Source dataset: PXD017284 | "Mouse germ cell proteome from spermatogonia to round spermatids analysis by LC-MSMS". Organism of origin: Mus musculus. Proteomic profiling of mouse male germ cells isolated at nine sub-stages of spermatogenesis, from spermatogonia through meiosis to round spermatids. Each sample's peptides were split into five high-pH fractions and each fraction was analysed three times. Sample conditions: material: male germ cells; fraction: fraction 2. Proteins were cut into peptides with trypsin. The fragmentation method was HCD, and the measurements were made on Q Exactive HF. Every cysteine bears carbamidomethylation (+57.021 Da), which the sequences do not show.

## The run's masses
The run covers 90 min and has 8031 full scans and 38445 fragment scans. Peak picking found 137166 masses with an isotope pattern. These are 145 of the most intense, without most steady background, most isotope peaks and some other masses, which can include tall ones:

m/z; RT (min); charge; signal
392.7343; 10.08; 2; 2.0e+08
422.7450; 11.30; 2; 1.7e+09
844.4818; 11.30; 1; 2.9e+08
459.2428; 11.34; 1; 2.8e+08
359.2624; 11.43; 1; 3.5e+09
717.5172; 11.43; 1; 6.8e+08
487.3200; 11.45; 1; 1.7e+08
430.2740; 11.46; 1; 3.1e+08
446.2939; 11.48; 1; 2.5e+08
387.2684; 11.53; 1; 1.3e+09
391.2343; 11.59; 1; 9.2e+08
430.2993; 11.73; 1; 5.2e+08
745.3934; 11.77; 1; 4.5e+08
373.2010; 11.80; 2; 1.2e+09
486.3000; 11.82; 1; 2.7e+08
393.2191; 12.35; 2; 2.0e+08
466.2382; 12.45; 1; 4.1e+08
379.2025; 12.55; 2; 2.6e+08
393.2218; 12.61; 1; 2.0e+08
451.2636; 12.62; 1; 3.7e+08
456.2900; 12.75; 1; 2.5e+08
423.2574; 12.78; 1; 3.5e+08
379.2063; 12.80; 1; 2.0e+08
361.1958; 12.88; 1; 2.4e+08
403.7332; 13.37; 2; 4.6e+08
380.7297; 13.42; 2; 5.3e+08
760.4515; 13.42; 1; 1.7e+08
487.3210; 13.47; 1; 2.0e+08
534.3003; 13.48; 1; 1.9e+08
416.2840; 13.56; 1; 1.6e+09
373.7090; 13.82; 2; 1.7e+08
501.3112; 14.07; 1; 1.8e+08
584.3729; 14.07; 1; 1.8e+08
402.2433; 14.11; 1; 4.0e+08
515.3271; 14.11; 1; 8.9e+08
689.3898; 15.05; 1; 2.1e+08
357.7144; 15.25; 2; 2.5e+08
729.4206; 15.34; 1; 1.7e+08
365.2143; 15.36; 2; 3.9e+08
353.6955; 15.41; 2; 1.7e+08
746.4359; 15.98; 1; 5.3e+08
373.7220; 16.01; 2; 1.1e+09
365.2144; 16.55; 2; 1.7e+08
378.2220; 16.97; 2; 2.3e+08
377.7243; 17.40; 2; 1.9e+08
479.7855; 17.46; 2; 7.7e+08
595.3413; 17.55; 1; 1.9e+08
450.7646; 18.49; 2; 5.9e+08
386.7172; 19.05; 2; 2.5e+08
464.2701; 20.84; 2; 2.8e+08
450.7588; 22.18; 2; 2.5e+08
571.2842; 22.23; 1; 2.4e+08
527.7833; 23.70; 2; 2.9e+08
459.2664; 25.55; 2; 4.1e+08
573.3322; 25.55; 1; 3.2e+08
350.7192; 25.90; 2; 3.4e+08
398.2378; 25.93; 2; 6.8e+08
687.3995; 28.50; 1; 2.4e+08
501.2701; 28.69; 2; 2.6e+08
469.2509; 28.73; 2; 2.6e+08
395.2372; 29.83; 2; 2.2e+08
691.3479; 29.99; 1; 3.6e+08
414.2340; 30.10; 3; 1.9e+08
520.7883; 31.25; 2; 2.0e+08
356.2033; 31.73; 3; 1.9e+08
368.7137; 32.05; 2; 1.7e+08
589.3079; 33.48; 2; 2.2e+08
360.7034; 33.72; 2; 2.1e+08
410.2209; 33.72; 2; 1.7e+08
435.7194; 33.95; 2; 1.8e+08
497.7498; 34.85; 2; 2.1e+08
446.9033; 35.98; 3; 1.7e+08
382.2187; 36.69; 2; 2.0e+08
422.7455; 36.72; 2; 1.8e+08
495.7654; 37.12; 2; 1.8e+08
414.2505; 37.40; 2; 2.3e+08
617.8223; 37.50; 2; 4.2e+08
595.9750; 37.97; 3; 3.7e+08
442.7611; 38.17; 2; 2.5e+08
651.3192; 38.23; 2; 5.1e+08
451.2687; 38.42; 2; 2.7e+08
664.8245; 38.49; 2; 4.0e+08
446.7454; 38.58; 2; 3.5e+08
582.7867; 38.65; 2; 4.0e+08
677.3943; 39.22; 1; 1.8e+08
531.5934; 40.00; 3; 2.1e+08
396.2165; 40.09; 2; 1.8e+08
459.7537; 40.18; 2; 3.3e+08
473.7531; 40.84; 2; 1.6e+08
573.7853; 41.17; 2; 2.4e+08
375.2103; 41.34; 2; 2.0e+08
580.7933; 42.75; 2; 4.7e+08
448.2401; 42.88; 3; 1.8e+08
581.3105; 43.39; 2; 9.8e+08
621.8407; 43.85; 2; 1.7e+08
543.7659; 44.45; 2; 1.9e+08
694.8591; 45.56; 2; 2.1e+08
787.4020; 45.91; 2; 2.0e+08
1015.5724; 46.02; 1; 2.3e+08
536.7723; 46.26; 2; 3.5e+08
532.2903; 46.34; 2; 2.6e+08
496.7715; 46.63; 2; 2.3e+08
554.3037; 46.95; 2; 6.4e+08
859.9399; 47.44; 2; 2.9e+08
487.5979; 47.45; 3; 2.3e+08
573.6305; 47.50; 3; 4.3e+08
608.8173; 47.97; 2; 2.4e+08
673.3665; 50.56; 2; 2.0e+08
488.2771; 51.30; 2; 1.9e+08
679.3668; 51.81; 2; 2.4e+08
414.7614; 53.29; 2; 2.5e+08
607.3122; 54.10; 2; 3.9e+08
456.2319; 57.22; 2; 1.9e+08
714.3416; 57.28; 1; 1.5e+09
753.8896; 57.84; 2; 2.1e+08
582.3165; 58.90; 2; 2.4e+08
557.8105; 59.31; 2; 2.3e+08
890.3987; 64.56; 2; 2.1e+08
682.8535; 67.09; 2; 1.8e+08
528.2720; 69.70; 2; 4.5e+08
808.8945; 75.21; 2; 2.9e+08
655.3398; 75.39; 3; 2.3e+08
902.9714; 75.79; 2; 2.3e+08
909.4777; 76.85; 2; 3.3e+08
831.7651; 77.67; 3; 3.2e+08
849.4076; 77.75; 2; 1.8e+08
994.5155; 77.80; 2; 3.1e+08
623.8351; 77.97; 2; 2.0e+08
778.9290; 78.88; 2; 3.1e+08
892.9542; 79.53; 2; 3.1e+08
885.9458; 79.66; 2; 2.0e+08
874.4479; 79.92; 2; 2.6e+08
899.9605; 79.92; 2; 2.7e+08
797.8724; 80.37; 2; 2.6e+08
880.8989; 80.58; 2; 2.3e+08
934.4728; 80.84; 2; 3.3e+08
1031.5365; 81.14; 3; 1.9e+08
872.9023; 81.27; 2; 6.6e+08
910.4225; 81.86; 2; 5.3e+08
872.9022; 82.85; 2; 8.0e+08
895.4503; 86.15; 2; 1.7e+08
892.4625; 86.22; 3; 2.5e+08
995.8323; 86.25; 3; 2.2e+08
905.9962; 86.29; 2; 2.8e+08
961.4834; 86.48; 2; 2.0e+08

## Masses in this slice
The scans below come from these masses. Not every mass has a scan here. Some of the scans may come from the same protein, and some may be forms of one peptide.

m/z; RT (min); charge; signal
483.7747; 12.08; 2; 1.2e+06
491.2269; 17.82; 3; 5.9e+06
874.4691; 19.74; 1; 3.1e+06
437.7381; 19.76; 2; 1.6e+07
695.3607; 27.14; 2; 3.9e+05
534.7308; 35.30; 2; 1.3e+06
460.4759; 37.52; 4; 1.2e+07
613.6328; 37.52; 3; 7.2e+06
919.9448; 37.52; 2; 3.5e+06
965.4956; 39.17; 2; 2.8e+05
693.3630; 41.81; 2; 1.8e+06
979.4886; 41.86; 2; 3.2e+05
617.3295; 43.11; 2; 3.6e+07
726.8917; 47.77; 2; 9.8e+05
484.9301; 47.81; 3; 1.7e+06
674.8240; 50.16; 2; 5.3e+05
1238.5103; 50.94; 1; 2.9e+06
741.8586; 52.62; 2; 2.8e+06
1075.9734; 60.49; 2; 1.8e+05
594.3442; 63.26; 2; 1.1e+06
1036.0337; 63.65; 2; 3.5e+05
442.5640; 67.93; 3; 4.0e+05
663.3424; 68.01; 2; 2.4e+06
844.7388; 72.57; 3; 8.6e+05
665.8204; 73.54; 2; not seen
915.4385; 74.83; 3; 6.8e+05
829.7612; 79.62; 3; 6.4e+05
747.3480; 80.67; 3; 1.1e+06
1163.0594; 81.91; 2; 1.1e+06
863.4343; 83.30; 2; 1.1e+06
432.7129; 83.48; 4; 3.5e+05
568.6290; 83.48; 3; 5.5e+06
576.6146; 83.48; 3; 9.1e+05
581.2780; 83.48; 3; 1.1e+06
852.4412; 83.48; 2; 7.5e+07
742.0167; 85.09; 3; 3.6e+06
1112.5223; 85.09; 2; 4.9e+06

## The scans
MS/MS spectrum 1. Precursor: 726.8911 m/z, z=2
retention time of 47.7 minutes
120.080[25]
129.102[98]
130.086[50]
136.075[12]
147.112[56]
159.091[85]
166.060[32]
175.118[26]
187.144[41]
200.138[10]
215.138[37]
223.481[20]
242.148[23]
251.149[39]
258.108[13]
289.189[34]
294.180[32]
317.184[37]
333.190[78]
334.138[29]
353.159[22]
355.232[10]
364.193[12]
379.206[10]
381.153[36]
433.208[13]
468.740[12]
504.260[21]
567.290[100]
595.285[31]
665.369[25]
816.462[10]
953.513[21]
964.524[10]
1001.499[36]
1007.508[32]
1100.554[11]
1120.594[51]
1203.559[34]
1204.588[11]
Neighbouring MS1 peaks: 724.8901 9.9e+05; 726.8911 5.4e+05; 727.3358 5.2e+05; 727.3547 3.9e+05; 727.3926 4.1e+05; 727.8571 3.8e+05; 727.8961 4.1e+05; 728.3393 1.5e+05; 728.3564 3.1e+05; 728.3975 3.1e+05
Leading candidate: KLEEHAVEALWK
Confidence in the match: confident
Source protein: Tuberin (Tsc2, Q61037)
Assignments:
m/z 129.10: y1-H2O+
m/z 130.09: y1-NH3+
m/z 147.11: y1+
m/z 159.09: Imm-W
m/z 333.19: y2+
m/z 468.74: b8++
m/z 504.26: b9++
m/z 816.46: y7+
m/z 953.51: y8+
m/z 1007.51: b9+
m/z 1120.59: b10+

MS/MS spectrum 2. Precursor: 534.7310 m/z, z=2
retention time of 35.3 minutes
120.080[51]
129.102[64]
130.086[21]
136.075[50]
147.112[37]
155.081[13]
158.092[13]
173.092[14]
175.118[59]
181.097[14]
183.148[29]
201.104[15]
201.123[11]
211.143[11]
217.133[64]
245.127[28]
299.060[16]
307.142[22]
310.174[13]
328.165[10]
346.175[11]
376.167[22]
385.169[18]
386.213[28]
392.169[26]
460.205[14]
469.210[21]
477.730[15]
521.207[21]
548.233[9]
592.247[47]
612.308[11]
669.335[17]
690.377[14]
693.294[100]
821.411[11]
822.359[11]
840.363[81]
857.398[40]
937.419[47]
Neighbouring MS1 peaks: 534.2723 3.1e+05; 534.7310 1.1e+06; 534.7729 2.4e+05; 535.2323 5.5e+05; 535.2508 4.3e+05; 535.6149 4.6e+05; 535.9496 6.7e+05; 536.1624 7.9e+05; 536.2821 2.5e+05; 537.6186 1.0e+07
Leading candidate: MPFTAEGCR
Confidence in the match: confident
Source protein: Bromo adjacent homology domain-containing 1 protein (Bahd1, Q497V6)
Assignments:
m/z 120.08: Imm-F
m/z 155.08: int TA-H2O
m/z 158.09: y1-NH3+
m/z 173.09: int TA
m/z 175.12: y1+
m/z 201.10: a2+
m/z 217.13: int PF-CO
m/z 245.13: int PF
m/z 328.17: int PFT-H2O
m/z 346.18: int PFT
m/z 376.17: b3+
m/z 392.17: y3+
m/z 460.21: y8-H2O++
m/z 469.21: y8++
m/z 521.21: y4+
m/z 592.25: y5+
m/z 693.29: y6+
m/z 822.36: y7-H2O+
m/z 840.36: y7+
m/z 937.42: y8+

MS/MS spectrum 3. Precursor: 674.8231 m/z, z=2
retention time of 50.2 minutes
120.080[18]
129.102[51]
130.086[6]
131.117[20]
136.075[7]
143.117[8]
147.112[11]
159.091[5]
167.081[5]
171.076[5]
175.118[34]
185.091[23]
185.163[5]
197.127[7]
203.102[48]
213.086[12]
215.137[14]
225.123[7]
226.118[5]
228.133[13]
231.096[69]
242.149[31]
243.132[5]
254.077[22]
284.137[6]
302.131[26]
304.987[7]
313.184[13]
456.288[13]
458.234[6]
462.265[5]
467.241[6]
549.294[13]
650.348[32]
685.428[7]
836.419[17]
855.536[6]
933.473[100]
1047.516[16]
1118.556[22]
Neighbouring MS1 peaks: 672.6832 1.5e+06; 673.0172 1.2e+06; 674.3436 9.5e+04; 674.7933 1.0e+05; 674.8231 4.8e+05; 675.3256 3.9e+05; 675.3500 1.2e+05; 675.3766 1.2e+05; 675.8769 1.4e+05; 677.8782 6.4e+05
Leading candidate: TEANPWTSSLSR
Confidence in the match: confident
Source protein: Tudor domain-containing protein 5 (Tdrd5, Q5VCS6)
Assignments:
m/z 159.09: Imm-W
m/z 175.12: y1+
m/z 203.10: a2+
m/z 213.09: b2-H2O+
m/z 231.10: b2+
m/z 284.14: int PW
m/z 302.13: b3+
m/z 458.23: y8-H2O++
m/z 462.27: y4+
m/z 467.24: y8++
m/z 549.29: y5+
m/z 650.35: y6+
m/z 836.42: y7+
m/z 933.47: y8+
m/z 1047.52: y9+
m/z 1118.56: y10+

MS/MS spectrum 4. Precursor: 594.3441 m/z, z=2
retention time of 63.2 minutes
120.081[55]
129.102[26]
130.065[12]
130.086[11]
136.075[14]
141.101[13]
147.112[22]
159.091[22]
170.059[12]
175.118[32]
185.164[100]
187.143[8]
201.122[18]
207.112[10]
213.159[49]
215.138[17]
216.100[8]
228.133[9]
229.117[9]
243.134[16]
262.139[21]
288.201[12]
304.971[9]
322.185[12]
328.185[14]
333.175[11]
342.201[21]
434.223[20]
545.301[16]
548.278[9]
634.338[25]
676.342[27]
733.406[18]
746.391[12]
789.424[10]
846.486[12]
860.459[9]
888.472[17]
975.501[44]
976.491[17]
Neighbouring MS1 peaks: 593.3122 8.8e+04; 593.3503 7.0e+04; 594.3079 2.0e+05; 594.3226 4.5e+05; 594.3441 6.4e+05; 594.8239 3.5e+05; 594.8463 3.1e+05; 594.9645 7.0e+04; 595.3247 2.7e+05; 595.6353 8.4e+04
Leading candidate: VLELVSITAN(deam)K
Confidence in the match: confident
Source protein: Serine hydroxymethyltransferase, mitochondrial (Shmt2, Q9CZN7)
Assignments:
m/z 129.10: y1-H2O+
m/z 130.09: y1-NH3+
m/z 147.11: y1+
m/z 185.16: a2+
m/z 213.16: b2+
m/z 262.14: y2+
m/z 333.18: y3+
m/z 342.20: b3+
m/z 434.22: y4+
m/z 634.34: y6+
m/z 733.41: y7+
m/z 846.49: y8+

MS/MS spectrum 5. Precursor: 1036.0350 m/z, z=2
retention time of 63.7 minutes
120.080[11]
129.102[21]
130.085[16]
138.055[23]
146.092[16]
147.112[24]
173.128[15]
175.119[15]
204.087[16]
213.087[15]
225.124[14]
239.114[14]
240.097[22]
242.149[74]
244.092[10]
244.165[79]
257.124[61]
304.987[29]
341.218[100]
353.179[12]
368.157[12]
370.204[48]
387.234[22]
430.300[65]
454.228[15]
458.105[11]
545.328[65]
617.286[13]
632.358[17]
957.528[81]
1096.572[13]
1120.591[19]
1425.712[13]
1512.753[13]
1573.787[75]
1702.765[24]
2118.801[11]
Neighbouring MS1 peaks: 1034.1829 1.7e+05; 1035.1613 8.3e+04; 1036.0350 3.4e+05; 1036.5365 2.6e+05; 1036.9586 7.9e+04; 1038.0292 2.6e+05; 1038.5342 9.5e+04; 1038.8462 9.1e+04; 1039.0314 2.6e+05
Leading candidate: IQQQPDLQYPLDSSTLPK
Confidence in the match: confident
Source protein: Tudor domain-containing protein 5 (Tdrd5, Q5VCS6)
Assignments:
m/z 129.10: y1-H2O+
m/z 130.09: y1-NH3+
m/z 147.11: y1+
m/z 213.09: int PD
m/z 225.12: b2-NH3+
m/z 242.15: b2+
m/z 244.17: y2+
m/z 257.12: int QQ
m/z 353.18: b3-NH3+
m/z 370.20: b3+
m/z 454.23: int QPDL
m/z 545.33: y5+
m/z 617.29: int PDLQY
m/z 632.36: y6+
m/z 957.53: y9+
m/z 1120.59: y10+

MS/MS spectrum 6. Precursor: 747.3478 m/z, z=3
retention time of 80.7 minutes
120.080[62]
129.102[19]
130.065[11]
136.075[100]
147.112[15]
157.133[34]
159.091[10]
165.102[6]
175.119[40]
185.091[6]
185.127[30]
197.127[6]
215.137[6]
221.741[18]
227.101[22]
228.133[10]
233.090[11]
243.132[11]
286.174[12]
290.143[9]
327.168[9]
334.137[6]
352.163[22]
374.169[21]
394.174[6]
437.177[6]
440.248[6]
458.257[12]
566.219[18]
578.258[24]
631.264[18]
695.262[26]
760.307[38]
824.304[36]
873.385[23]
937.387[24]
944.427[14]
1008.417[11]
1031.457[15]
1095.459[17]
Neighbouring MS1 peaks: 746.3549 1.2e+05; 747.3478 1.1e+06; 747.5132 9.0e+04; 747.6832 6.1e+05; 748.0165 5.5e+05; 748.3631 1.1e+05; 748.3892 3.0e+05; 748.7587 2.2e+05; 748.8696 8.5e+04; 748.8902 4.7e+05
Leading candidate: LATTALYFTYSALEEEM(ox)DR
Confidence in the match: confident
Source protein: Heme oxygenase 2 (Hmox2, O70252)
Assignments:
m/z 120.08: Imm-F
m/z 136.08: Imm-Y
m/z 157.13: a2+
m/z 175.12: y1+
m/z 185.13: b2+
m/z 215.14: int LE-CO
m/z 243.13: int LE
m/z 286.17: b3+
m/z 290.14: y2+
m/z 437.18: y3+
m/z 440.25: b5-H2O+
m/z 458.26: b5+
m/z 566.22: y4+
m/z 631.26: y5-CH4SO+
m/z 695.26: y5+
m/z 760.31: y6-CH4SO+
m/z 824.30: y6+
m/z 873.39: y7-CH4SO+
m/z 937.39: y7+
m/z 944.43: y8-CH4SO+
m/z 1008.42: y8+
m/z 1031.46: y9-CH4SO+
m/z 1095.46: y9+

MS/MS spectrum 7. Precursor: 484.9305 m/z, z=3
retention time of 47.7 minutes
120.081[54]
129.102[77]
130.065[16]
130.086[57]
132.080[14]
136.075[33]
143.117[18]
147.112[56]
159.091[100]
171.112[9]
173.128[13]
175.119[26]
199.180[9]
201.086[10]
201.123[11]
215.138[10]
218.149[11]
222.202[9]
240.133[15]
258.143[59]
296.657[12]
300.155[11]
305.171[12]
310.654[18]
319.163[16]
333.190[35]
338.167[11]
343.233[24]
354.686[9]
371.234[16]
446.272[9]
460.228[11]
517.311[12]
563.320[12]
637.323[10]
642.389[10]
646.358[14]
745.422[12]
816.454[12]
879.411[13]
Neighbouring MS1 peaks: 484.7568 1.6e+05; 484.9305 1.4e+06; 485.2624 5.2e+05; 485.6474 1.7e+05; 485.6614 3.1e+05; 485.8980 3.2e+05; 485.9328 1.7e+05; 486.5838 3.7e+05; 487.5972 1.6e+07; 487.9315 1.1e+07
The same neutral mass as scan 1, at another charge and at about the same time. Recurring here: scan 1's y1+, y2+ and y7+.
Leading candidate: KLEEHAVEALWK
Confidence in the match: confident
Source protein: Tuberin (Tsc2, Q61037)
Assignments:
m/z 129.10: y1-H2O+
m/z 130.09: y1-NH3+
m/z 143.12: int AV-CO
m/z 147.11: y1+
m/z 159.09: Imm-W
m/z 171.11: int AV
m/z 201.09: int EA
m/z 300.16: int AVE
m/z 310.65: b5-NH3++
m/z 319.16: b5++
m/z 333.19: y2+
m/z 343.23: a3+
m/z 354.69: b6++
m/z 371.23: b3+
m/z 446.27: y3+
m/z 460.23: b8-NH3++
m/z 517.31: y4+
m/z 637.32: b5+
m/z 646.36: y5+
m/z 745.42: y6+
m/z 816.45: y7+

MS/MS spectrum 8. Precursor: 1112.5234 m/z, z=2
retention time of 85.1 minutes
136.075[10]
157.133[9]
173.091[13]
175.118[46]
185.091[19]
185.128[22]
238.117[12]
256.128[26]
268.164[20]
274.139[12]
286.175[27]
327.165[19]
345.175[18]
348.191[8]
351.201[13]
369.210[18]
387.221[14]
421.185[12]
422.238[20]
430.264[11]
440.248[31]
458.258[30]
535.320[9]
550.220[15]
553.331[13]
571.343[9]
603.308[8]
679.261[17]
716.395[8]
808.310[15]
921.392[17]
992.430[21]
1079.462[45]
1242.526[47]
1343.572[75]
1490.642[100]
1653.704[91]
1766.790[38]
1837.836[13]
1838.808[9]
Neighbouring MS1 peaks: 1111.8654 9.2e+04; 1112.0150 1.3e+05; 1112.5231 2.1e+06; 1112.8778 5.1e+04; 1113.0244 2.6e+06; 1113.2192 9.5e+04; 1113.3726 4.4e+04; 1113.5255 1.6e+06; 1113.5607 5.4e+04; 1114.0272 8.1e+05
Relative to scan 6, the neutral mass is about 15.99 Da lighter. Recurring here: scan 6's b2+, b3+, b5+ and y1+. Moved by the same mass: scan 6's y3+ to 421.19, y6+ to 808.31, y7+ to 921.39, y8+ to 992.43, y9+ to 1079.46.
Leading candidate: LATTALYFTYSALEEEMDR
Confidence in the match: confident
Source protein: Heme oxygenase 2 (Hmox2, O70252)
Assignments:
m/z 136.08: Imm-Y
m/z 157.13: a2+
m/z 173.09: int AT
m/z 175.12: y1+
m/z 185.13: b2+
m/z 256.13: int ATT-H2O
m/z 268.16: b3-H2O+
m/z 274.14: int ATT
m/z 286.18: b3+
m/z 345.18: int ATTA
m/z 348.19: int ALY
m/z 369.21: b4-H2O+
m/z 387.22: b4+
m/z 421.19: y3+
m/z 430.26: a5+
m/z 440.25: b5-H2O+
m/z 458.26: b5+
m/z 553.33: b6-H2O+
m/z 571.34: b6+
m/z 716.40: b7-H2O+
m/z 808.31: y6+
m/z 921.39: y7+
m/z 992.43: y8+
m/z 1079.46: y9+
m/z 1242.53: y10+
m/z 1343.57: y11+
m/z 1490.64: y12+
m/z 1653.70: y13+
m/z 1766.79: y14+
m/z 1837.84: y15+

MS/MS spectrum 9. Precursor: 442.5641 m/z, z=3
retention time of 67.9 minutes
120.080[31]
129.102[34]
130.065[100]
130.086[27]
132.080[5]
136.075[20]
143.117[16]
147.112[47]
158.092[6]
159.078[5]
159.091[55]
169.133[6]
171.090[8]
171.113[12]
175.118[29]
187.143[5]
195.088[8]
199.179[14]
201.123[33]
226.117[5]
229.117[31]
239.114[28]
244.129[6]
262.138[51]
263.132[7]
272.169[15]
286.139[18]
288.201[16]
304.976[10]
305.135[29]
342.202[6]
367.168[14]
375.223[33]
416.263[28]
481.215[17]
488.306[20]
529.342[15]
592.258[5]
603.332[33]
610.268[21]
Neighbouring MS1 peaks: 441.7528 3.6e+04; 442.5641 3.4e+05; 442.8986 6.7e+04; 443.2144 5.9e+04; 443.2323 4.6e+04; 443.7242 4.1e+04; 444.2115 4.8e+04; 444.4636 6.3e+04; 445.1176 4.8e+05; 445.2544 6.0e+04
Leading candidate: HTQWGLDLLDK
Confidence in the match: confident
Source protein: Cdc42-interacting protein 4 (Trip10, Q8CJ53)
Assignments:
m/z 129.10: y1-H2O+
m/z 130.09: y1-NH3+
m/z 147.11: y1+
m/z 159.09: Imm-W
m/z 239.11: b2+
m/z 244.13: y2-H2O+
m/z 262.14: y2+
m/z 286.14: int GLD
m/z 342.20: int LDL
m/z 367.17: b3+
m/z 375.22: y3+
m/z 488.31: y4+
m/z 592.26: b5-H2O+
m/z 603.33: y5+
m/z 610.27: b5+

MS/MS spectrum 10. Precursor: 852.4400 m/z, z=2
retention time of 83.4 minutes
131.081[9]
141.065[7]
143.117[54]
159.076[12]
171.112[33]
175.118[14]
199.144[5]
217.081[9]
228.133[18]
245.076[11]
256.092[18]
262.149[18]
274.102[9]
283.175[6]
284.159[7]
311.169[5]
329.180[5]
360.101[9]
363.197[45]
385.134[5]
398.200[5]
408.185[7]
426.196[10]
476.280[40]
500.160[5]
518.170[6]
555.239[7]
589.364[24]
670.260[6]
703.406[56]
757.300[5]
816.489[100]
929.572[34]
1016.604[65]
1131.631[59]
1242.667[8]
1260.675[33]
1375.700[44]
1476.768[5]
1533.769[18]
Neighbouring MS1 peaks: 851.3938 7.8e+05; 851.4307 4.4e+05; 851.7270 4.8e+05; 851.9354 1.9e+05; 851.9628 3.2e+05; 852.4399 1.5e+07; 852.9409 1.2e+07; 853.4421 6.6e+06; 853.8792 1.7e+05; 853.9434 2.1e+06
Leading candidate: GLGTDEDSILNLLTSR
Confidence in the match: confident
Source protein: Annexin A5 (Anxa5, P48036)
Assignments:
m/z 131.08: int GT-CO
m/z 141.07: int GT-H2O
m/z 143.12: a2+
m/z 159.08: int GT
m/z 171.11: b2+
m/z 175.12: y1+
m/z 217.08: int TD
m/z 228.13: b3+
m/z 245.08: int DE
m/z 256.09: int GTD-H2O
m/z 262.15: y2+
m/z 274.10: int GTD
m/z 311.17: b4-H2O+
m/z 329.18: b4+
m/z 360.10: int DED
m/z 363.20: y3+
m/z 426.20: b5-H2O+
m/z 476.28: y4+
m/z 555.24: b6-H2O+
m/z 589.36: y5+
m/z 670.26: b7-H2O+
m/z 703.41: y6+
m/z 757.30: b8-H2O+
m/z 816.49: y7+
m/z 929.57: y8+
m/z 1016.60: y9+
m/z 1131.63: y10+
m/z 1242.67: y11-H2O+
m/z 1260.68: y11+
m/z 1375.70: y12+
m/z 1533.77: y14+

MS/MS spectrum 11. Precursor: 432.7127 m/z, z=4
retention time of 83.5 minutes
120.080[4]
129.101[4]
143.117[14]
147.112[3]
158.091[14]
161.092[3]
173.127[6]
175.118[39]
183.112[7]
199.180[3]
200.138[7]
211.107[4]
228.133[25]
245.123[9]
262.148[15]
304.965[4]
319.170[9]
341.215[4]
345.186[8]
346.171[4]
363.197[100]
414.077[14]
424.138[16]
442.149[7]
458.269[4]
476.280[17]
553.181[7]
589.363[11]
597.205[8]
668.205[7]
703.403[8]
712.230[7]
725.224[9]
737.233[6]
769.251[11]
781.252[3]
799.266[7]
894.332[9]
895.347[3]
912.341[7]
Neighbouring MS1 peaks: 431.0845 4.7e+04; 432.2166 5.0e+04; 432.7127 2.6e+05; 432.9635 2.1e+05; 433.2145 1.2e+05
Relative to scan 10, this peptide measures about 23.96 Da heavier. Recurring here: that scan's b3+, y1+, y2+, y3+, y4+, y5+ and y6+.
Leading candidate: GLGTDEDSILNLLTSR plus an aluminium ion in place of three protons (+23.958 Da), site not determined
Confidence in the match: fairly confident
Source protein: Annexin A5 (Anxa5, P48036)
Assignments:
m/z 143.12: a2+
m/z 158.09: y1-NH3+
m/z 175.12: y1+
m/z 200.14: a3+
m/z 228.13: b3+
m/z 245.12: y2-NH3+
m/z 262.15: y2+
m/z 341.22: int ILN
m/z 345.19: y3-H2O+
m/z 346.17: y3-NH3+
m/z 363.20: y3+
m/z 458.27: y4-H2O+
m/z 476.28: y4+
m/z 589.36: y5+
m/z 597.21: b6+
m/z 703.40: y6+
m/z 712.23: b7+
m/z 781.25: b8-H2O+
m/z 799.27: b8+
m/z 894.33: b9-H2O+
m/z 912.34: b9+

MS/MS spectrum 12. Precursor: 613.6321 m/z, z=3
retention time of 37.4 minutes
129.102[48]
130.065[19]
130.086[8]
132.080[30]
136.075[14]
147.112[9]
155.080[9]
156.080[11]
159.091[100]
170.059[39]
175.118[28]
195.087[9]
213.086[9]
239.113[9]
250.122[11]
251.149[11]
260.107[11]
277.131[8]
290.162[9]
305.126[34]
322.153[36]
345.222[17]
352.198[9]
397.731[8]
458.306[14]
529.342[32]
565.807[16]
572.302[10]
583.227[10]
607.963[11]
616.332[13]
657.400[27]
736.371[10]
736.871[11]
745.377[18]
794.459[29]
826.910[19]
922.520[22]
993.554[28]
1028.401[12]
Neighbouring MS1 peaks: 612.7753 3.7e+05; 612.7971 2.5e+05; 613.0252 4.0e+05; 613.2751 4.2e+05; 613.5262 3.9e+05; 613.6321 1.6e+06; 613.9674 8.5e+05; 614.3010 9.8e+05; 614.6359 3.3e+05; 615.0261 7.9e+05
Leading candidate: WYEETHAQHQALGIR
Confidence in the match: confident
Source protein: Microtubule-associated protein 1S (Map1s, Q8C052)
Assignments:
m/z 136.08: Imm-Y
m/z 159.09: Imm-W
m/z 175.12: y1+
m/z 239.11: int TH
m/z 322.15: a2+
m/z 345.22: y3+
m/z 397.73: y7++
m/z 458.31: y4+
m/z 529.34: y5+
m/z 565.81: y10++
m/z 607.96: precursor-NH3+++
m/z 616.33: y11++
m/z 657.40: y6+
m/z 736.37: y13-H2O++
m/z 736.87: y13-H2O++ 13C
m/z 745.38: y13++
m/z 794.46: y7+
m/z 826.91: y14++
m/z 922.52: y8+
m/z 993.55: y9+
m/z 1028.40: b8-NH3+

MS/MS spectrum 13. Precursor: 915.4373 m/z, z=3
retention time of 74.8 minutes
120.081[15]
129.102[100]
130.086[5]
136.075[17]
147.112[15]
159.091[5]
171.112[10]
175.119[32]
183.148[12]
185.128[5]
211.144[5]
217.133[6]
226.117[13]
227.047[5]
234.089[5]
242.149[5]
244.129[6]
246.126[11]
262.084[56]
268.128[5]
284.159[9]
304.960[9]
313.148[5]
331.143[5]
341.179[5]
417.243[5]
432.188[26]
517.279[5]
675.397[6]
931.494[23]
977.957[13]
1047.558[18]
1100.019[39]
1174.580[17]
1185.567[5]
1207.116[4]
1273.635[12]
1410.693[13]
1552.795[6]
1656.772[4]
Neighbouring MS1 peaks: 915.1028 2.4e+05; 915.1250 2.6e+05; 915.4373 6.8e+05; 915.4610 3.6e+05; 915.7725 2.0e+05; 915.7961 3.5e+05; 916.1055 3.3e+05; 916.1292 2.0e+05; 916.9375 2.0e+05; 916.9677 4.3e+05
Leading candidate: TCIGLPFSAEDAAHVQDHYTLLER selected as M+1
Confidence in the match: fairly confident
Source protein: Spermatogenesis-defective protein 39 homolog (Vipas39, Q8BGQ1)
Assignments:
m/z 120.08: Imm-F
m/z 136.08: Imm-Y
m/z 171.11: int IG
m/z 175.12: y1+
m/z 183.15: int LP-CO
m/z 211.14: int LP
m/z 234.09: a2+
m/z 262.08: b2+
m/z 331.14: int CIG
m/z 417.24: y3+
m/z 432.19: b4+
m/z 931.49: y7+
m/z 977.96: y17++
m/z 1100.02: y19++
m/z 1174.58: y9+
m/z 1273.64: y10+
m/z 1410.69: y11+
m/z 1552.80: y13+

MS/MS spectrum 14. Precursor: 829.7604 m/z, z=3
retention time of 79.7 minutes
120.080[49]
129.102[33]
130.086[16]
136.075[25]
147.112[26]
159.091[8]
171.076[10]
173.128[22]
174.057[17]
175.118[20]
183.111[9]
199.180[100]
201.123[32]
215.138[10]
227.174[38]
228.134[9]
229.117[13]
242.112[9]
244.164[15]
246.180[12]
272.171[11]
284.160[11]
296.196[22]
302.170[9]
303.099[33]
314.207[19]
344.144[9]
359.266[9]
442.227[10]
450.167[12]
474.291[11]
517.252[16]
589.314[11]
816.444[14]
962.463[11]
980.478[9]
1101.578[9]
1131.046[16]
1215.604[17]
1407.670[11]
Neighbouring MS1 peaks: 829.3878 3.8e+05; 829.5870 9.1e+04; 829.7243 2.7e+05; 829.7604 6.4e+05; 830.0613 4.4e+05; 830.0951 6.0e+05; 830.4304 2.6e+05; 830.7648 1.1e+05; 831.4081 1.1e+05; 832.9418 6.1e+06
Leading candidate: LISLTSALDDNKDGN(deam)INIDDLVK
Confidence in the match: tentative
Also possible: LISLTSALDDN(deam)KDGNINIDDLVK (doubtful)
Too few site-determining ions to place the modification firmly.
Source protein: Mitochondrial proton/calcium exchanger protein (Letm1, Q9Z2I0), if the peptide is right
Assignments for the first candidate:
m/z 129.10: y1-H2O+
m/z 130.09: y1-NH3+
m/z 147.11: y1+
m/z 173.13: int IS-CO
m/z 183.11: int IS-H2O
m/z 199.18: a2+
m/z 201.12: int IS
m/z 215.14: int LT
m/z 227.17: b2+
m/z 228.13: int IN
m/z 229.12: int LD
m/z 246.18: y2+
m/z 284.16: int SLT-H2O
m/z 296.20: b3-H2O+
m/z 302.17: int SLT
m/z 314.21: b3+
m/z 344.14: int LDD
m/z 359.27: y3+
m/z 474.29: y4+
m/z 589.31: y5+
m/z 816.44: y7+
m/z 980.48: y18++
m/z 1101.58: y10+
m/z 1131.05: y21++

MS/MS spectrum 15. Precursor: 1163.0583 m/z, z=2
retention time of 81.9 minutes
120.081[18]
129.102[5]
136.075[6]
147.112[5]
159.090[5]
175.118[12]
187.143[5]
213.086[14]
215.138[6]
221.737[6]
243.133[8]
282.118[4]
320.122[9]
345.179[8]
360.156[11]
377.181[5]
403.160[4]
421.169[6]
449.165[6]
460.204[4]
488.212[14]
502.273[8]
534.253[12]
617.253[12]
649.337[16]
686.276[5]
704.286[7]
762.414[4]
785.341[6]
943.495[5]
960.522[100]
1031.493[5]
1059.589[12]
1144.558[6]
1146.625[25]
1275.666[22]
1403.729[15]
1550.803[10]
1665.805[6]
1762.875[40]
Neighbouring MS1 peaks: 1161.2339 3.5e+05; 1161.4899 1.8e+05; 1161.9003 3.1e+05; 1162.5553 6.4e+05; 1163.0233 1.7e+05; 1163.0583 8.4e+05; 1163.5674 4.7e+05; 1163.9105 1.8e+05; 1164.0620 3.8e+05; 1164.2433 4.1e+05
Leading candidate: IEDGFPDFQESVPTLFQQAR selected as M+1
Confidence in the match: confident
Source protein: NGFI-A-binding protein 1 (Nab1, Q61122)
Assignments:
m/z 120.08: Imm-F
m/z 175.12: y1+
m/z 213.09: int PD
m/z 215.14: a2+
m/z 243.13: b2+
m/z 320.12: int DGF
m/z 360.16: int FPD
m/z 449.17: int EDGF
m/z 488.21: int PDFQ
m/z 502.27: y4+
m/z 617.25: int PDFQE
m/z 649.34: y5+
m/z 704.29: int PDFQES
m/z 762.41: y6+
m/z 943.50: y8-NH3+
m/z 960.52: y8+
m/z 1059.59: y9+
m/z 1146.63: y10+
m/z 1275.67: y11+
m/z 1403.73: y12+
m/z 1550.80: y13+
m/z 1665.81: y14+
m/z 1762.88: y15+

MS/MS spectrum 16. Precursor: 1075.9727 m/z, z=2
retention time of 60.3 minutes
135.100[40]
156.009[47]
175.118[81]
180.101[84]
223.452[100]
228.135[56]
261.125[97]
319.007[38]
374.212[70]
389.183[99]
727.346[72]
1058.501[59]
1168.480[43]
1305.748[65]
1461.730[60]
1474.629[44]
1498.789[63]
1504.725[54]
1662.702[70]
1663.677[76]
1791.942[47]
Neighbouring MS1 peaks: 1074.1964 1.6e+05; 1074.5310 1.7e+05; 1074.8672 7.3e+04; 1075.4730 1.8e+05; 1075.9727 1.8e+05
Leading candidate: IM(ox)QVN(deam)GWDMTMVTHDQAR selected as M+1
Confidence in the match: leaning
Source protein: Tax1-binding protein 3 (Tax1bp3, Q9DBG9), if the peptide is right
Assignments:
m/z 175.12: y1+
m/z 228.14: int QV
m/z 261.13: b2+
m/z 374.21: y3+
m/z 389.18: b3+
m/z 727.35: y6+
m/z 1058.50: y9+
m/z 1662.70: y14+

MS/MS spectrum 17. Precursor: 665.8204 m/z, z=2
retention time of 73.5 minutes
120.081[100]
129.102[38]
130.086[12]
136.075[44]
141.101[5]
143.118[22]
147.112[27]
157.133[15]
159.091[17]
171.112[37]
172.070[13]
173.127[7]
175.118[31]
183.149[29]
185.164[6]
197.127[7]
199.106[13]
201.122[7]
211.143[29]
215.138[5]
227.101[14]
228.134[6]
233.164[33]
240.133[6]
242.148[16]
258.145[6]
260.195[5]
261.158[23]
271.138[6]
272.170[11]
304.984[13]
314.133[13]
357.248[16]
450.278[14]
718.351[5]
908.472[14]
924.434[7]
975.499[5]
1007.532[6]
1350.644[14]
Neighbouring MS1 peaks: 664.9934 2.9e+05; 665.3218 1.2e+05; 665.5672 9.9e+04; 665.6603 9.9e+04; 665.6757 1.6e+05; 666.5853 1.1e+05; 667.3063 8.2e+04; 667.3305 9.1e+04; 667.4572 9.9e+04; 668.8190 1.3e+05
Leading candidate: none found

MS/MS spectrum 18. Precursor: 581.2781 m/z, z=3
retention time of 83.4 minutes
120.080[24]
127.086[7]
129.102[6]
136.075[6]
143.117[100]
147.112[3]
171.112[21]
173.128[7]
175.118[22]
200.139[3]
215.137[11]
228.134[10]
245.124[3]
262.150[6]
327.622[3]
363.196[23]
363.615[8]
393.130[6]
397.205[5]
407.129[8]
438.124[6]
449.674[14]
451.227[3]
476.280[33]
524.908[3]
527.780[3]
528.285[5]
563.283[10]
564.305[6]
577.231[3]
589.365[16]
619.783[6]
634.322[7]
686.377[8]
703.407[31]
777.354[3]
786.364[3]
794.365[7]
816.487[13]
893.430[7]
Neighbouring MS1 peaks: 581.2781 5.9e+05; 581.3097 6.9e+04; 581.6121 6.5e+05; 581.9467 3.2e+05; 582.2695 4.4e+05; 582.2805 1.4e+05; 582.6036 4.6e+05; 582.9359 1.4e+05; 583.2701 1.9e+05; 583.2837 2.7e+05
Compared with scan 10, the neutral mass is about 37.95 Da heavier. Recurring here: scan 10's b3+, y1+, y2+, y3+, y4+, y5+, y6+ and y7+.
Leading candidate: GLGTDEDSILNLLTSR + a calcium ion in place of two protons (+37.947 Da) (site open)
Confidence in the match: fairly confident
Source protein: Annexin A5 (Anxa5, P48036)
Assignments:
m/z 143.12: a2+
m/z 171.11: b2+
m/z 175.12: y1+
m/z 200.14: a3+
m/z 215.14: int LT
m/z 228.13: b3+
m/z 245.12: y2-NH3+
m/z 262.15: y2+
m/z 363.20: y3+
m/z 476.28: y4+
m/z 589.37: y5+
m/z 686.38: y6-NH3+
m/z 703.41: y6+
m/z 777.35: y14-H2O++
m/z 786.36: y14++
m/z 816.49: y7+

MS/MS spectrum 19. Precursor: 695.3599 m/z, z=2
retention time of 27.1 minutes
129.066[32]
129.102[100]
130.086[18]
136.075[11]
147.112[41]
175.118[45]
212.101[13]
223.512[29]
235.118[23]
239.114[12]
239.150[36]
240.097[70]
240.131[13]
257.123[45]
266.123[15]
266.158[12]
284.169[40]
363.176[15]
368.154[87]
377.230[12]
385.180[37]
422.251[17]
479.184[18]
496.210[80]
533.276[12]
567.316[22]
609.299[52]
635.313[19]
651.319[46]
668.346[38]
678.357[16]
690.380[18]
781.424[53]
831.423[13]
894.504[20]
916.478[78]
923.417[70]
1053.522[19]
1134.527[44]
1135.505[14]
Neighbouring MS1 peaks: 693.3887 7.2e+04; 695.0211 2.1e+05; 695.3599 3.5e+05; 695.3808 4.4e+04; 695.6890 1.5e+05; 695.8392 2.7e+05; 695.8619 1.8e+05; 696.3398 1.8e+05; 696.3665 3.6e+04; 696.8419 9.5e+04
Leading candidate: (pyro)-QQQQLIQQQHK
Confidence in the match: tentative
Also possible: (pyro)-QQQQLLQQQHK (tentative)
These differ only by I and L, which have the same mass.
Source protein: Transcription factor SOX-13 (Sox13, Q04891) (or a close relative)
Assignments for the first candidate:
m/z 129.10: y1-H2O+
m/z 130.09: y1-NH3+
m/z 147.11: y1+
m/z 212.10: a2+
m/z 240.10: b2+
m/z 257.12: int QQ
m/z 266.12: int QH
m/z 266.16: y2-H2O+
m/z 284.17: y2+
m/z 368.15: b3+
m/z 385.18: int QQQ
m/z 479.18: b4-NH3+
m/z 496.21: b4+
m/z 567.32: y9-NH3++
m/z 609.30: b5+
m/z 651.32: y5-NH3+
m/z 668.35: y5+
m/z 781.42: y6+
m/z 894.50: y7+

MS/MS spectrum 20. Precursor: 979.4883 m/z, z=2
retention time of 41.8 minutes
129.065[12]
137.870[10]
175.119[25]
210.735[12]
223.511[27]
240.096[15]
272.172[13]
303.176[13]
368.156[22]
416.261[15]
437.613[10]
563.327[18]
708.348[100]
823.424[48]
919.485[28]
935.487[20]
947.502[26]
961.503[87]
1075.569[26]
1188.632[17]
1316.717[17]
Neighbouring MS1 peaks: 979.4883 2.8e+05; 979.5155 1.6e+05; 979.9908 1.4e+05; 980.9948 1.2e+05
Leading candidate: EQQQQQLQQQQFLQR
Confidence in the match: confident
Source protein: Mastermind-like protein 1 (Maml1, Q6T264)
Assignments:
m/z 175.12: y1+
m/z 240.10: b2-H2O+
m/z 303.18: y2+
m/z 368.16: b3-H2O+
m/z 416.26: y3+
m/z 563.33: y4+
m/z 947.50: y7+
m/z 1075.57: y8+
m/z 1188.63: y9+
m/z 1316.72: y10+

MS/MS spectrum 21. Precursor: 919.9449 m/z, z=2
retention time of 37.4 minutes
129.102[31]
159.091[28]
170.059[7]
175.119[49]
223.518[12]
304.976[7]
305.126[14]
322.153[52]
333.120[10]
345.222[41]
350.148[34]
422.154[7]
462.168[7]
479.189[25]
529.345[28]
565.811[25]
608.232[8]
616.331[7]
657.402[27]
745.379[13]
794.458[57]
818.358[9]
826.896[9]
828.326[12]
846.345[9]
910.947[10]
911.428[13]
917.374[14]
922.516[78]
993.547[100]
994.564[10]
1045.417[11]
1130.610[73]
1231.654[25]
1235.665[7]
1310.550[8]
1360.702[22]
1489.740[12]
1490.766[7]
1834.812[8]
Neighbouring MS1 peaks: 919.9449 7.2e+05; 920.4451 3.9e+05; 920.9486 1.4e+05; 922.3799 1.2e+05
Same neutral mass as scan 12, at another charge and at about the same time. The peaks in common include scan 12's y6+, y7+, y8+, y9+, y10++, y11++, y13++ and y14++.
Leading candidate: WYEETHAQHQALGIR
Confidence in the match: confident
Source protein: Microtubule-associated protein 1S (Map1s, Q8C052)
Assignments:
m/z 159.09: Imm-W
m/z 175.12: y1+
m/z 322.15: a2+
m/z 345.22: y3+
m/z 350.15: b2+
m/z 422.15: int YEE
m/z 479.19: b3+
m/z 529.35: y5+
m/z 565.81: y10++
m/z 608.23: b4+
m/z 616.33: y11++
m/z 657.40: y6+
m/z 745.38: y13++
m/z 794.46: y7+
m/z 826.90: y14++
m/z 828.33: b6-H2O+
m/z 846.35: b6+
m/z 910.95: precursor-H2O++
m/z 911.43: precursor-NH3++
m/z 917.37: b7+
m/z 922.52: y8+
m/z 993.55: y9+
m/z 1045.42: b8+
m/z 1130.61: y10+
m/z 1231.65: y11+
m/z 1310.55: b10+
m/z 1360.70: y12+
m/z 1489.74: y13+

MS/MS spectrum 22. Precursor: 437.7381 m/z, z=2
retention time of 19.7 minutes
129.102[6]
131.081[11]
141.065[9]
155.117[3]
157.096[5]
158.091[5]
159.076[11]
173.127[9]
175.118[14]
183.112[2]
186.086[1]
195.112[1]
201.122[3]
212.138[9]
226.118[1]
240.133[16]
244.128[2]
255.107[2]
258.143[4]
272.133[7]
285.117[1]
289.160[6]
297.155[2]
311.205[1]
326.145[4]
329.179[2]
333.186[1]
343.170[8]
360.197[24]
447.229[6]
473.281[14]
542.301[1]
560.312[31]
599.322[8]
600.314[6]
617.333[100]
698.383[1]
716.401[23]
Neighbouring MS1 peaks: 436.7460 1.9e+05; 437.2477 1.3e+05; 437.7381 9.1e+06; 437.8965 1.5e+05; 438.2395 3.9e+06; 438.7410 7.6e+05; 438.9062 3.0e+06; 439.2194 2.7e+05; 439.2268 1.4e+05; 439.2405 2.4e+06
Leading candidate: GTVGSIANR
Confidence in the match: confident
Source protein: Microtubule-associated protein 1S (Map1s, Q8C052)
Assignments:
m/z 129.10: int VG-CO
m/z 131.08: a2+
m/z 141.07: b2-H2O+
m/z 157.10: int VG
m/z 158.09: y1-NH3+
m/z 159.08: b2+
m/z 173.13: int TV-CO
m/z 175.12: y1+
m/z 183.11: int TV-H2O
m/z 186.09: int AN
m/z 201.12: int TV
m/z 226.12: int VGS-H2O
m/z 240.13: b3-H2O+
m/z 244.13: int VGS
m/z 258.14: b3+
m/z 272.13: y2-NH3+
m/z 289.16: y2+
m/z 297.16: b4-H2O+
m/z 329.18: int GSIA
m/z 343.17: y3-NH3+
m/z 360.20: y3+
m/z 473.28: y4+
m/z 542.30: y5-H2O+
m/z 560.31: y5+
m/z 599.32: y6-H2O+
m/z 617.33: y6+
m/z 716.40: y7+

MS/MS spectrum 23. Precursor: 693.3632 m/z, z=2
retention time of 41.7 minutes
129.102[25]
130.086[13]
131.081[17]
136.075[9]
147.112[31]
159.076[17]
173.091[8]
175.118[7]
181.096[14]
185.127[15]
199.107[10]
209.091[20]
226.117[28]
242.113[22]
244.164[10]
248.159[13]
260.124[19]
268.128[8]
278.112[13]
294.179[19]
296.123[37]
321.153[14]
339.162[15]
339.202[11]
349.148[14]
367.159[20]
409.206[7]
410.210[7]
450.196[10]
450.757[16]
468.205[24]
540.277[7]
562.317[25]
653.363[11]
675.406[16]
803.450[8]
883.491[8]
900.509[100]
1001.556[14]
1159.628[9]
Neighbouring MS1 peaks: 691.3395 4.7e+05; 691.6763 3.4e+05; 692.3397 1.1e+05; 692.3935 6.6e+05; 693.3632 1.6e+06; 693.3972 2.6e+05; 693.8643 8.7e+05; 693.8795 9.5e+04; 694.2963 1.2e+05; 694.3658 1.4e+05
Leading candidate: EPSATPQISNLTK
Confidence in the match: confident
Source protein: CAP-Gly domain-containing linker protein 1 (Clip1, Q922J3)
Assignments:
m/z 129.10: y1-H2O+
m/z 130.09: y1-NH3+
m/z 131.08: int SA-CO
m/z 147.11: y1+
m/z 159.08: int SA
m/z 173.09: int AT
m/z 199.11: a2+
m/z 209.09: b2-H2O+
m/z 226.12: int PQ
m/z 242.11: int SAT-H2O
m/z 248.16: y2+
m/z 260.12: int SAT
m/z 296.12: b3-H2O+
m/z 339.20: int PQI
m/z 367.16: b4-H2O+
m/z 450.76: y8++
m/z 468.21: b5-H2O+
m/z 540.28: int PQISN
m/z 562.32: y5+
m/z 675.41: y6+
m/z 803.45: y7+
m/z 883.49: y8-NH3+
m/z 900.51: y8+
m/z 1001.56: y9+
m/z 1159.63: y11+

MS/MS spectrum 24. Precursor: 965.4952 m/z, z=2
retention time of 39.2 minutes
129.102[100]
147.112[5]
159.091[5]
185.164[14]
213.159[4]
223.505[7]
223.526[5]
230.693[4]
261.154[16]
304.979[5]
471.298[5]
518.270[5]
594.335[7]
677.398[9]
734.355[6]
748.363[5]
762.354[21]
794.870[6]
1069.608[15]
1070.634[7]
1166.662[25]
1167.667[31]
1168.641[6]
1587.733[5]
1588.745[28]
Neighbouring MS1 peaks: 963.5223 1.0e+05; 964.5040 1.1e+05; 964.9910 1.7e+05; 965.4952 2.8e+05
Leading candidate: no confident match

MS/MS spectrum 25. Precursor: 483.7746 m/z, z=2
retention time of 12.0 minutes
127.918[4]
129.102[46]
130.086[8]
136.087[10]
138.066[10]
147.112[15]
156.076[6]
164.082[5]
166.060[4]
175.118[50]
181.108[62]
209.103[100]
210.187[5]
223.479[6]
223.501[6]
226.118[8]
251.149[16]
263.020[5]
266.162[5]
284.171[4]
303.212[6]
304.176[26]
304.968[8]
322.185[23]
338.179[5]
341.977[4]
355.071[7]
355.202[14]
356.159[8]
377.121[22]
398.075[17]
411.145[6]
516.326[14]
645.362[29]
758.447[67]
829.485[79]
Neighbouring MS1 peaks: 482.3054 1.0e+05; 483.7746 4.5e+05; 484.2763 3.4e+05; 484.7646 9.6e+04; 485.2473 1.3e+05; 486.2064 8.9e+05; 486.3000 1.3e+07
Leading candidate: HAIEVNKR
Confidence in the match: confident
Source protein: Cell division cycle protein 23 homolog (Cdc23, Q8BGZ4)
Assignments:
m/z 175.12: y1+
m/z 181.11: a2+
m/z 209.10: b2+
m/z 226.12: b4++
m/z 303.21: y2+
m/z 304.18: b3-H2O+
m/z 322.19: b3+
m/z 516.33: y4+
m/z 645.36: y5+
m/z 758.45: y6+
m/z 829.49: y7+

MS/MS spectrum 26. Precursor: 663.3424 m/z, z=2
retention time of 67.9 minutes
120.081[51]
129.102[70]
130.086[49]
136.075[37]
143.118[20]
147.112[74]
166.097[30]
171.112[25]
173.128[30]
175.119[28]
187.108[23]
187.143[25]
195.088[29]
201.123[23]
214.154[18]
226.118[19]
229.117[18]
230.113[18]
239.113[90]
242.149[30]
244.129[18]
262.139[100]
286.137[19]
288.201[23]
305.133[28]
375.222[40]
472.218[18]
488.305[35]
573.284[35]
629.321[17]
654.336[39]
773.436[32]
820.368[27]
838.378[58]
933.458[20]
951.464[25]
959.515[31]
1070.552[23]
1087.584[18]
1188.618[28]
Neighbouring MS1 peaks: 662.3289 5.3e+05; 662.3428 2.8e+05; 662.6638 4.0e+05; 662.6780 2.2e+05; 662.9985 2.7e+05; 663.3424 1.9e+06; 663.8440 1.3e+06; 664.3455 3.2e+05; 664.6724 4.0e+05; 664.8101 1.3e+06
Same neutral mass as scan 9, at another charge and at about the same time. The peaks in common include scan 9's b2+, y1+, y2+, y3+ and y4+.
Leading candidate: HTQWGLDLLDK
Confidence in the match: confident
Source protein: Cdc42-interacting protein 4 (Trip10, Q8CJ53)
Assignments:
m/z 129.10: y1-H2O+
m/z 130.09: y1-NH3+
m/z 143.12: int GL-CO
m/z 147.11: y1+
m/z 171.11: int GL
m/z 201.12: int LD-CO
m/z 229.12: int LD
m/z 230.11: int TQ
m/z 239.11: b2+
m/z 244.13: y2-H2O+
m/z 262.14: y2+
m/z 286.14: int GLD
m/z 375.22: y3+
m/z 472.22: int WGLD
m/z 488.31: y4+
m/z 654.34: precursor-H2O++
m/z 773.44: y7+
m/z 820.37: b7-H2O+
m/z 838.38: b7+
m/z 933.46: b8-H2O+
m/z 951.46: b8+
m/z 959.52: y8+
m/z 1070.55: y9-NH3+
m/z 1188.62: y10+

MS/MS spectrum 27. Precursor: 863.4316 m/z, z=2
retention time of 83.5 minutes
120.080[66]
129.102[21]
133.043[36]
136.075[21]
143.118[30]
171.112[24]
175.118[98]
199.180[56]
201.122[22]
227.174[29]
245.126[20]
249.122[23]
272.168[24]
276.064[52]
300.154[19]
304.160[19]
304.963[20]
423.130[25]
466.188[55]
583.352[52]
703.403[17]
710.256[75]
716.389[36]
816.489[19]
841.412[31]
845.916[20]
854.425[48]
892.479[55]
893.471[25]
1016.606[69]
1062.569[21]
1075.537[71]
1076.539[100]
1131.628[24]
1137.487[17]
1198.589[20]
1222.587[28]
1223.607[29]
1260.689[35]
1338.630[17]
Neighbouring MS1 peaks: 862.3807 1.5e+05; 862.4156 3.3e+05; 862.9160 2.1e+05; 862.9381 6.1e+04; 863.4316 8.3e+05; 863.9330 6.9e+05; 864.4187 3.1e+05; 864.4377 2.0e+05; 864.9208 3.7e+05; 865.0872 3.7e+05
Against scan 10, the neutral mass is about 21.98 Da heavier. Recurring here: scan 10's b2+, y1+, y6+, y7+, y9+ and y10+.
Leading candidate: GLGTDEDSILNLLTSR plus a sodium ion in place of a proton (+21.982 Da), site not determined
Confidence in the match: fairly confident
Source protein: Annexin A5 (Anxa5, P48036)
Assignments:
m/z 143.12: a2+
m/z 171.11: b2+
m/z 175.12: y1+
m/z 245.13: y2-NH3+
m/z 466.19: b5+
m/z 703.40: y6+
m/z 710.26: b7+
m/z 816.49: y7+
m/z 854.43: precursor-H2O++
m/z 1016.61: y9+
m/z 1131.63: y10+
m/z 1137.49: b11+

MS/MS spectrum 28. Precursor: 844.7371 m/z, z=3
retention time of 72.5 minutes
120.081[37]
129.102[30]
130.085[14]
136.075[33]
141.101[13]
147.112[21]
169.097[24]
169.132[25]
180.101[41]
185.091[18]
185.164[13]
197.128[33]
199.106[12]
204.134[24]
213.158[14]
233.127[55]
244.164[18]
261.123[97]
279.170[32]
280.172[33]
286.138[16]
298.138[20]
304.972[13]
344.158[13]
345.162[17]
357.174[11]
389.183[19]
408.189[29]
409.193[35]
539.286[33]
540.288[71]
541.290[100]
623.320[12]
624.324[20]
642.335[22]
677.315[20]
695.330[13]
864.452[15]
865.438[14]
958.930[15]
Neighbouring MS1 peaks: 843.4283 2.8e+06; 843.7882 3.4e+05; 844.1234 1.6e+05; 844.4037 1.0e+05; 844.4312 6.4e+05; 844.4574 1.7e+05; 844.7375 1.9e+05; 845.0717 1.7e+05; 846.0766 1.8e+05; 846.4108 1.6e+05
Leading candidate: LM(ox)QLIVENFPSYRDEAEFEGK selected as M+1
Confidence in the match: tentative
Source protein: Queuosine 5'-phosphate N-glycosylase/hydrolase (QNG1, G3X8U3), if the peptide is right
Assignments:
m/z 120.08: Imm-F
m/z 129.10: y1-H2O+
m/z 130.09: y1-NH3+
m/z 136.08: Imm-Y
m/z 147.11: y1+
m/z 197.13: b2-CH4SO+
m/z 204.13: y2+
m/z 233.13: a2+
m/z 261.12: b2+
m/z 389.18: b3+
m/z 958.93: y16++

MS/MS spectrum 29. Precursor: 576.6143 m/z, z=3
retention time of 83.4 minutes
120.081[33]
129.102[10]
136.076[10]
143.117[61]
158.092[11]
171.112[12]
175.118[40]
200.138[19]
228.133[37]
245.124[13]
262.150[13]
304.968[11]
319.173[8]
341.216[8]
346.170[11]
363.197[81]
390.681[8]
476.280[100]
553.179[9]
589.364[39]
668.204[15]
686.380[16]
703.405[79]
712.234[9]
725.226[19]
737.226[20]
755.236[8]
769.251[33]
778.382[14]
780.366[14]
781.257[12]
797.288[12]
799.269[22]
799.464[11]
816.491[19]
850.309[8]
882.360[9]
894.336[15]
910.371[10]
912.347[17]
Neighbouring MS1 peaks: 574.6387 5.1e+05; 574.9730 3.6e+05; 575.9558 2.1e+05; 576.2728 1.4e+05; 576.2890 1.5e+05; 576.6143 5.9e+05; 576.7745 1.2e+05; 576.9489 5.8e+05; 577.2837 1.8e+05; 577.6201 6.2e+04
The same neutral mass as scan 11, at another charge and at about the same time. Recurring here: that scan's b8+, b9+, y1+, y2+, y3+, y4+, y5+ and y6+.
Leading candidate: GLGTDEDSILNLLTSR with an aluminium ion in place of three protons (+23.958 Da) (unlocalised)
Confidence in the match: fairly confident
Source protein: Annexin A5 (Anxa5, P48036)
Assignments:
m/z 143.12: a2+
m/z 158.09: y1-NH3+
m/z 171.11: b2+
m/z 175.12: y1+
m/z 200.14: a3+
m/z 228.13: b3+
m/z 245.12: y2-NH3+
m/z 262.15: y2+
m/z 341.22: int ILN
m/z 346.17: y3-NH3+
m/z 363.20: y3+
m/z 476.28: y4+
m/z 589.36: y5+
m/z 686.38: y6-NH3+
m/z 703.41: y6+
m/z 712.23: b7+
m/z 781.26: b8-H2O+
m/z 799.27: b8+
m/z 799.46: y7-NH3+
m/z 816.49: y7+
m/z 894.34: b9-H2O+
m/z 912.35: b9+

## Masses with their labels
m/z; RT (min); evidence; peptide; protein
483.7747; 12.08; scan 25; HAIEVNKR; Cdc23
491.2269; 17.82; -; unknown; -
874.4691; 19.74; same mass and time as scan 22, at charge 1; GTVGSIANR; Map1s
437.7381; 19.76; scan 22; GTVGSIANR; Map1s
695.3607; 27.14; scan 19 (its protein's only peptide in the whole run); (pyro)-QQQQLIQQQHK (I or L uncertain); Sox13 (or a close relative) (rests on one peptide)
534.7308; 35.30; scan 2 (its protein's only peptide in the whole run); MPFTAEGCR; Bahd1 (rests on one peptide)
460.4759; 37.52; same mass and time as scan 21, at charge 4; WYEETHAQHQALGIR; Map1s
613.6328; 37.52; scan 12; WYEETHAQHQALGIR; Map1s
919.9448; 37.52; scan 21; WYEETHAQHQALGIR; Map1s
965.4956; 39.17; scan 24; unknown; -
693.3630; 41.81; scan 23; EPSATPQISNLTK; Clip1
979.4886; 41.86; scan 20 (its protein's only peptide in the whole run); EQQQQQLQQQQFLQR; Maml1 (rests on one peptide)
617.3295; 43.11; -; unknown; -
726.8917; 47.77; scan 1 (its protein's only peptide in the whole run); KLEEHAVEALWK; Tsc2 (rests on one peptide)
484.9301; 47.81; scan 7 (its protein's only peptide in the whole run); KLEEHAVEALWK; Tsc2 (rests on one peptide)
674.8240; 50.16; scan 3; TEANPWTSSLSR; Tdrd5
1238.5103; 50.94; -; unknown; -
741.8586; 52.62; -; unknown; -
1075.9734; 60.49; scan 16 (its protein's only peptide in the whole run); IM(ox)QVN(deam)GWDMTMVTHDQAR selected as M+1 (uncertain); Tax1bp3, if the peptide is right (rests on one peptide)
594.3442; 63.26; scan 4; VLELVSITAN(deam)K; Shmt2
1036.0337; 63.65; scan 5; IQQQPDLQYPLDSSTLPK; Tdrd5
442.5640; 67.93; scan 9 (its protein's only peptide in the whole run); HTQWGLDLLDK; Trip10 (rests on one peptide)
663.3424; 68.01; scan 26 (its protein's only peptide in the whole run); HTQWGLDLLDK; Trip10 (rests on one peptide)
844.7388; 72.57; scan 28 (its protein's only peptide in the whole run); LM(ox)QLIVENFPSYRDEAEFEGK selected as M+1 (uncertain); QNG1, if the peptide is right (rests on one peptide)
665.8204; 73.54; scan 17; unknown; -
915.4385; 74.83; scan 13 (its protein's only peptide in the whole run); TCIGLPFSAEDAAHVQDHYTLLER selected as M+1; Vipas39 (rests on one peptide)
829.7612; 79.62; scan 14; LISLTSALDDNKDGN(deam)INIDDLVK (uncertain); Letm1, if the peptide is right
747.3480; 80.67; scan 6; LATTALYFTYSALEEEM(ox)DR; Hmox2
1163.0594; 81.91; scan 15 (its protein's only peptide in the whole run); IEDGFPDFQESVPTLFQQAR selected as M+1; Nab1 (rests on one peptide)
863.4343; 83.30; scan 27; GLGTDEDSILNLLTSR with a sodium ion in place of a proton (+21.982 Da); the site is not settled; Anxa5
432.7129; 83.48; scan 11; GLGTDEDSILNLLTSR with an aluminium ion in place of three protons (+23.958 Da) (unlocalised); Anxa5
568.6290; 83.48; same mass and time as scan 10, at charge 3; GLGTDEDSILNLLTSR; Anxa5
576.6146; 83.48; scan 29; GLGTDEDSILNLLTSR and an aluminium ion in place of three protons (+23.958 Da), position not fixed by the fragments; Anxa5
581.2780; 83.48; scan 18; GLGTDEDSILNLLTSR + a calcium ion in place of two protons (+37.947 Da) (site open); Anxa5
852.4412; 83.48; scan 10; GLGTDEDSILNLLTSR; Anxa5
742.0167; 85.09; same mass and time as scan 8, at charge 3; LATTALYFTYSALEEEMDR; Hmox2
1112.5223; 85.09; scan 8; LATTALYFTYSALEEEMDR; Hmox2

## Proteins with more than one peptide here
- Scans 3 and 5: 2 peptides of Tudor domain-containing protein 5 (Tdrd5, Q5VCS6). These scans cover residues 390-401 and 880-897 of its 1040 residues.
- Scans 12, 21 and 22: 2 peptides of Microtubule-associated protein 1S (Map1s, Q8C052). These scans cover residues 479-487 and 937-951 of its 973 residues.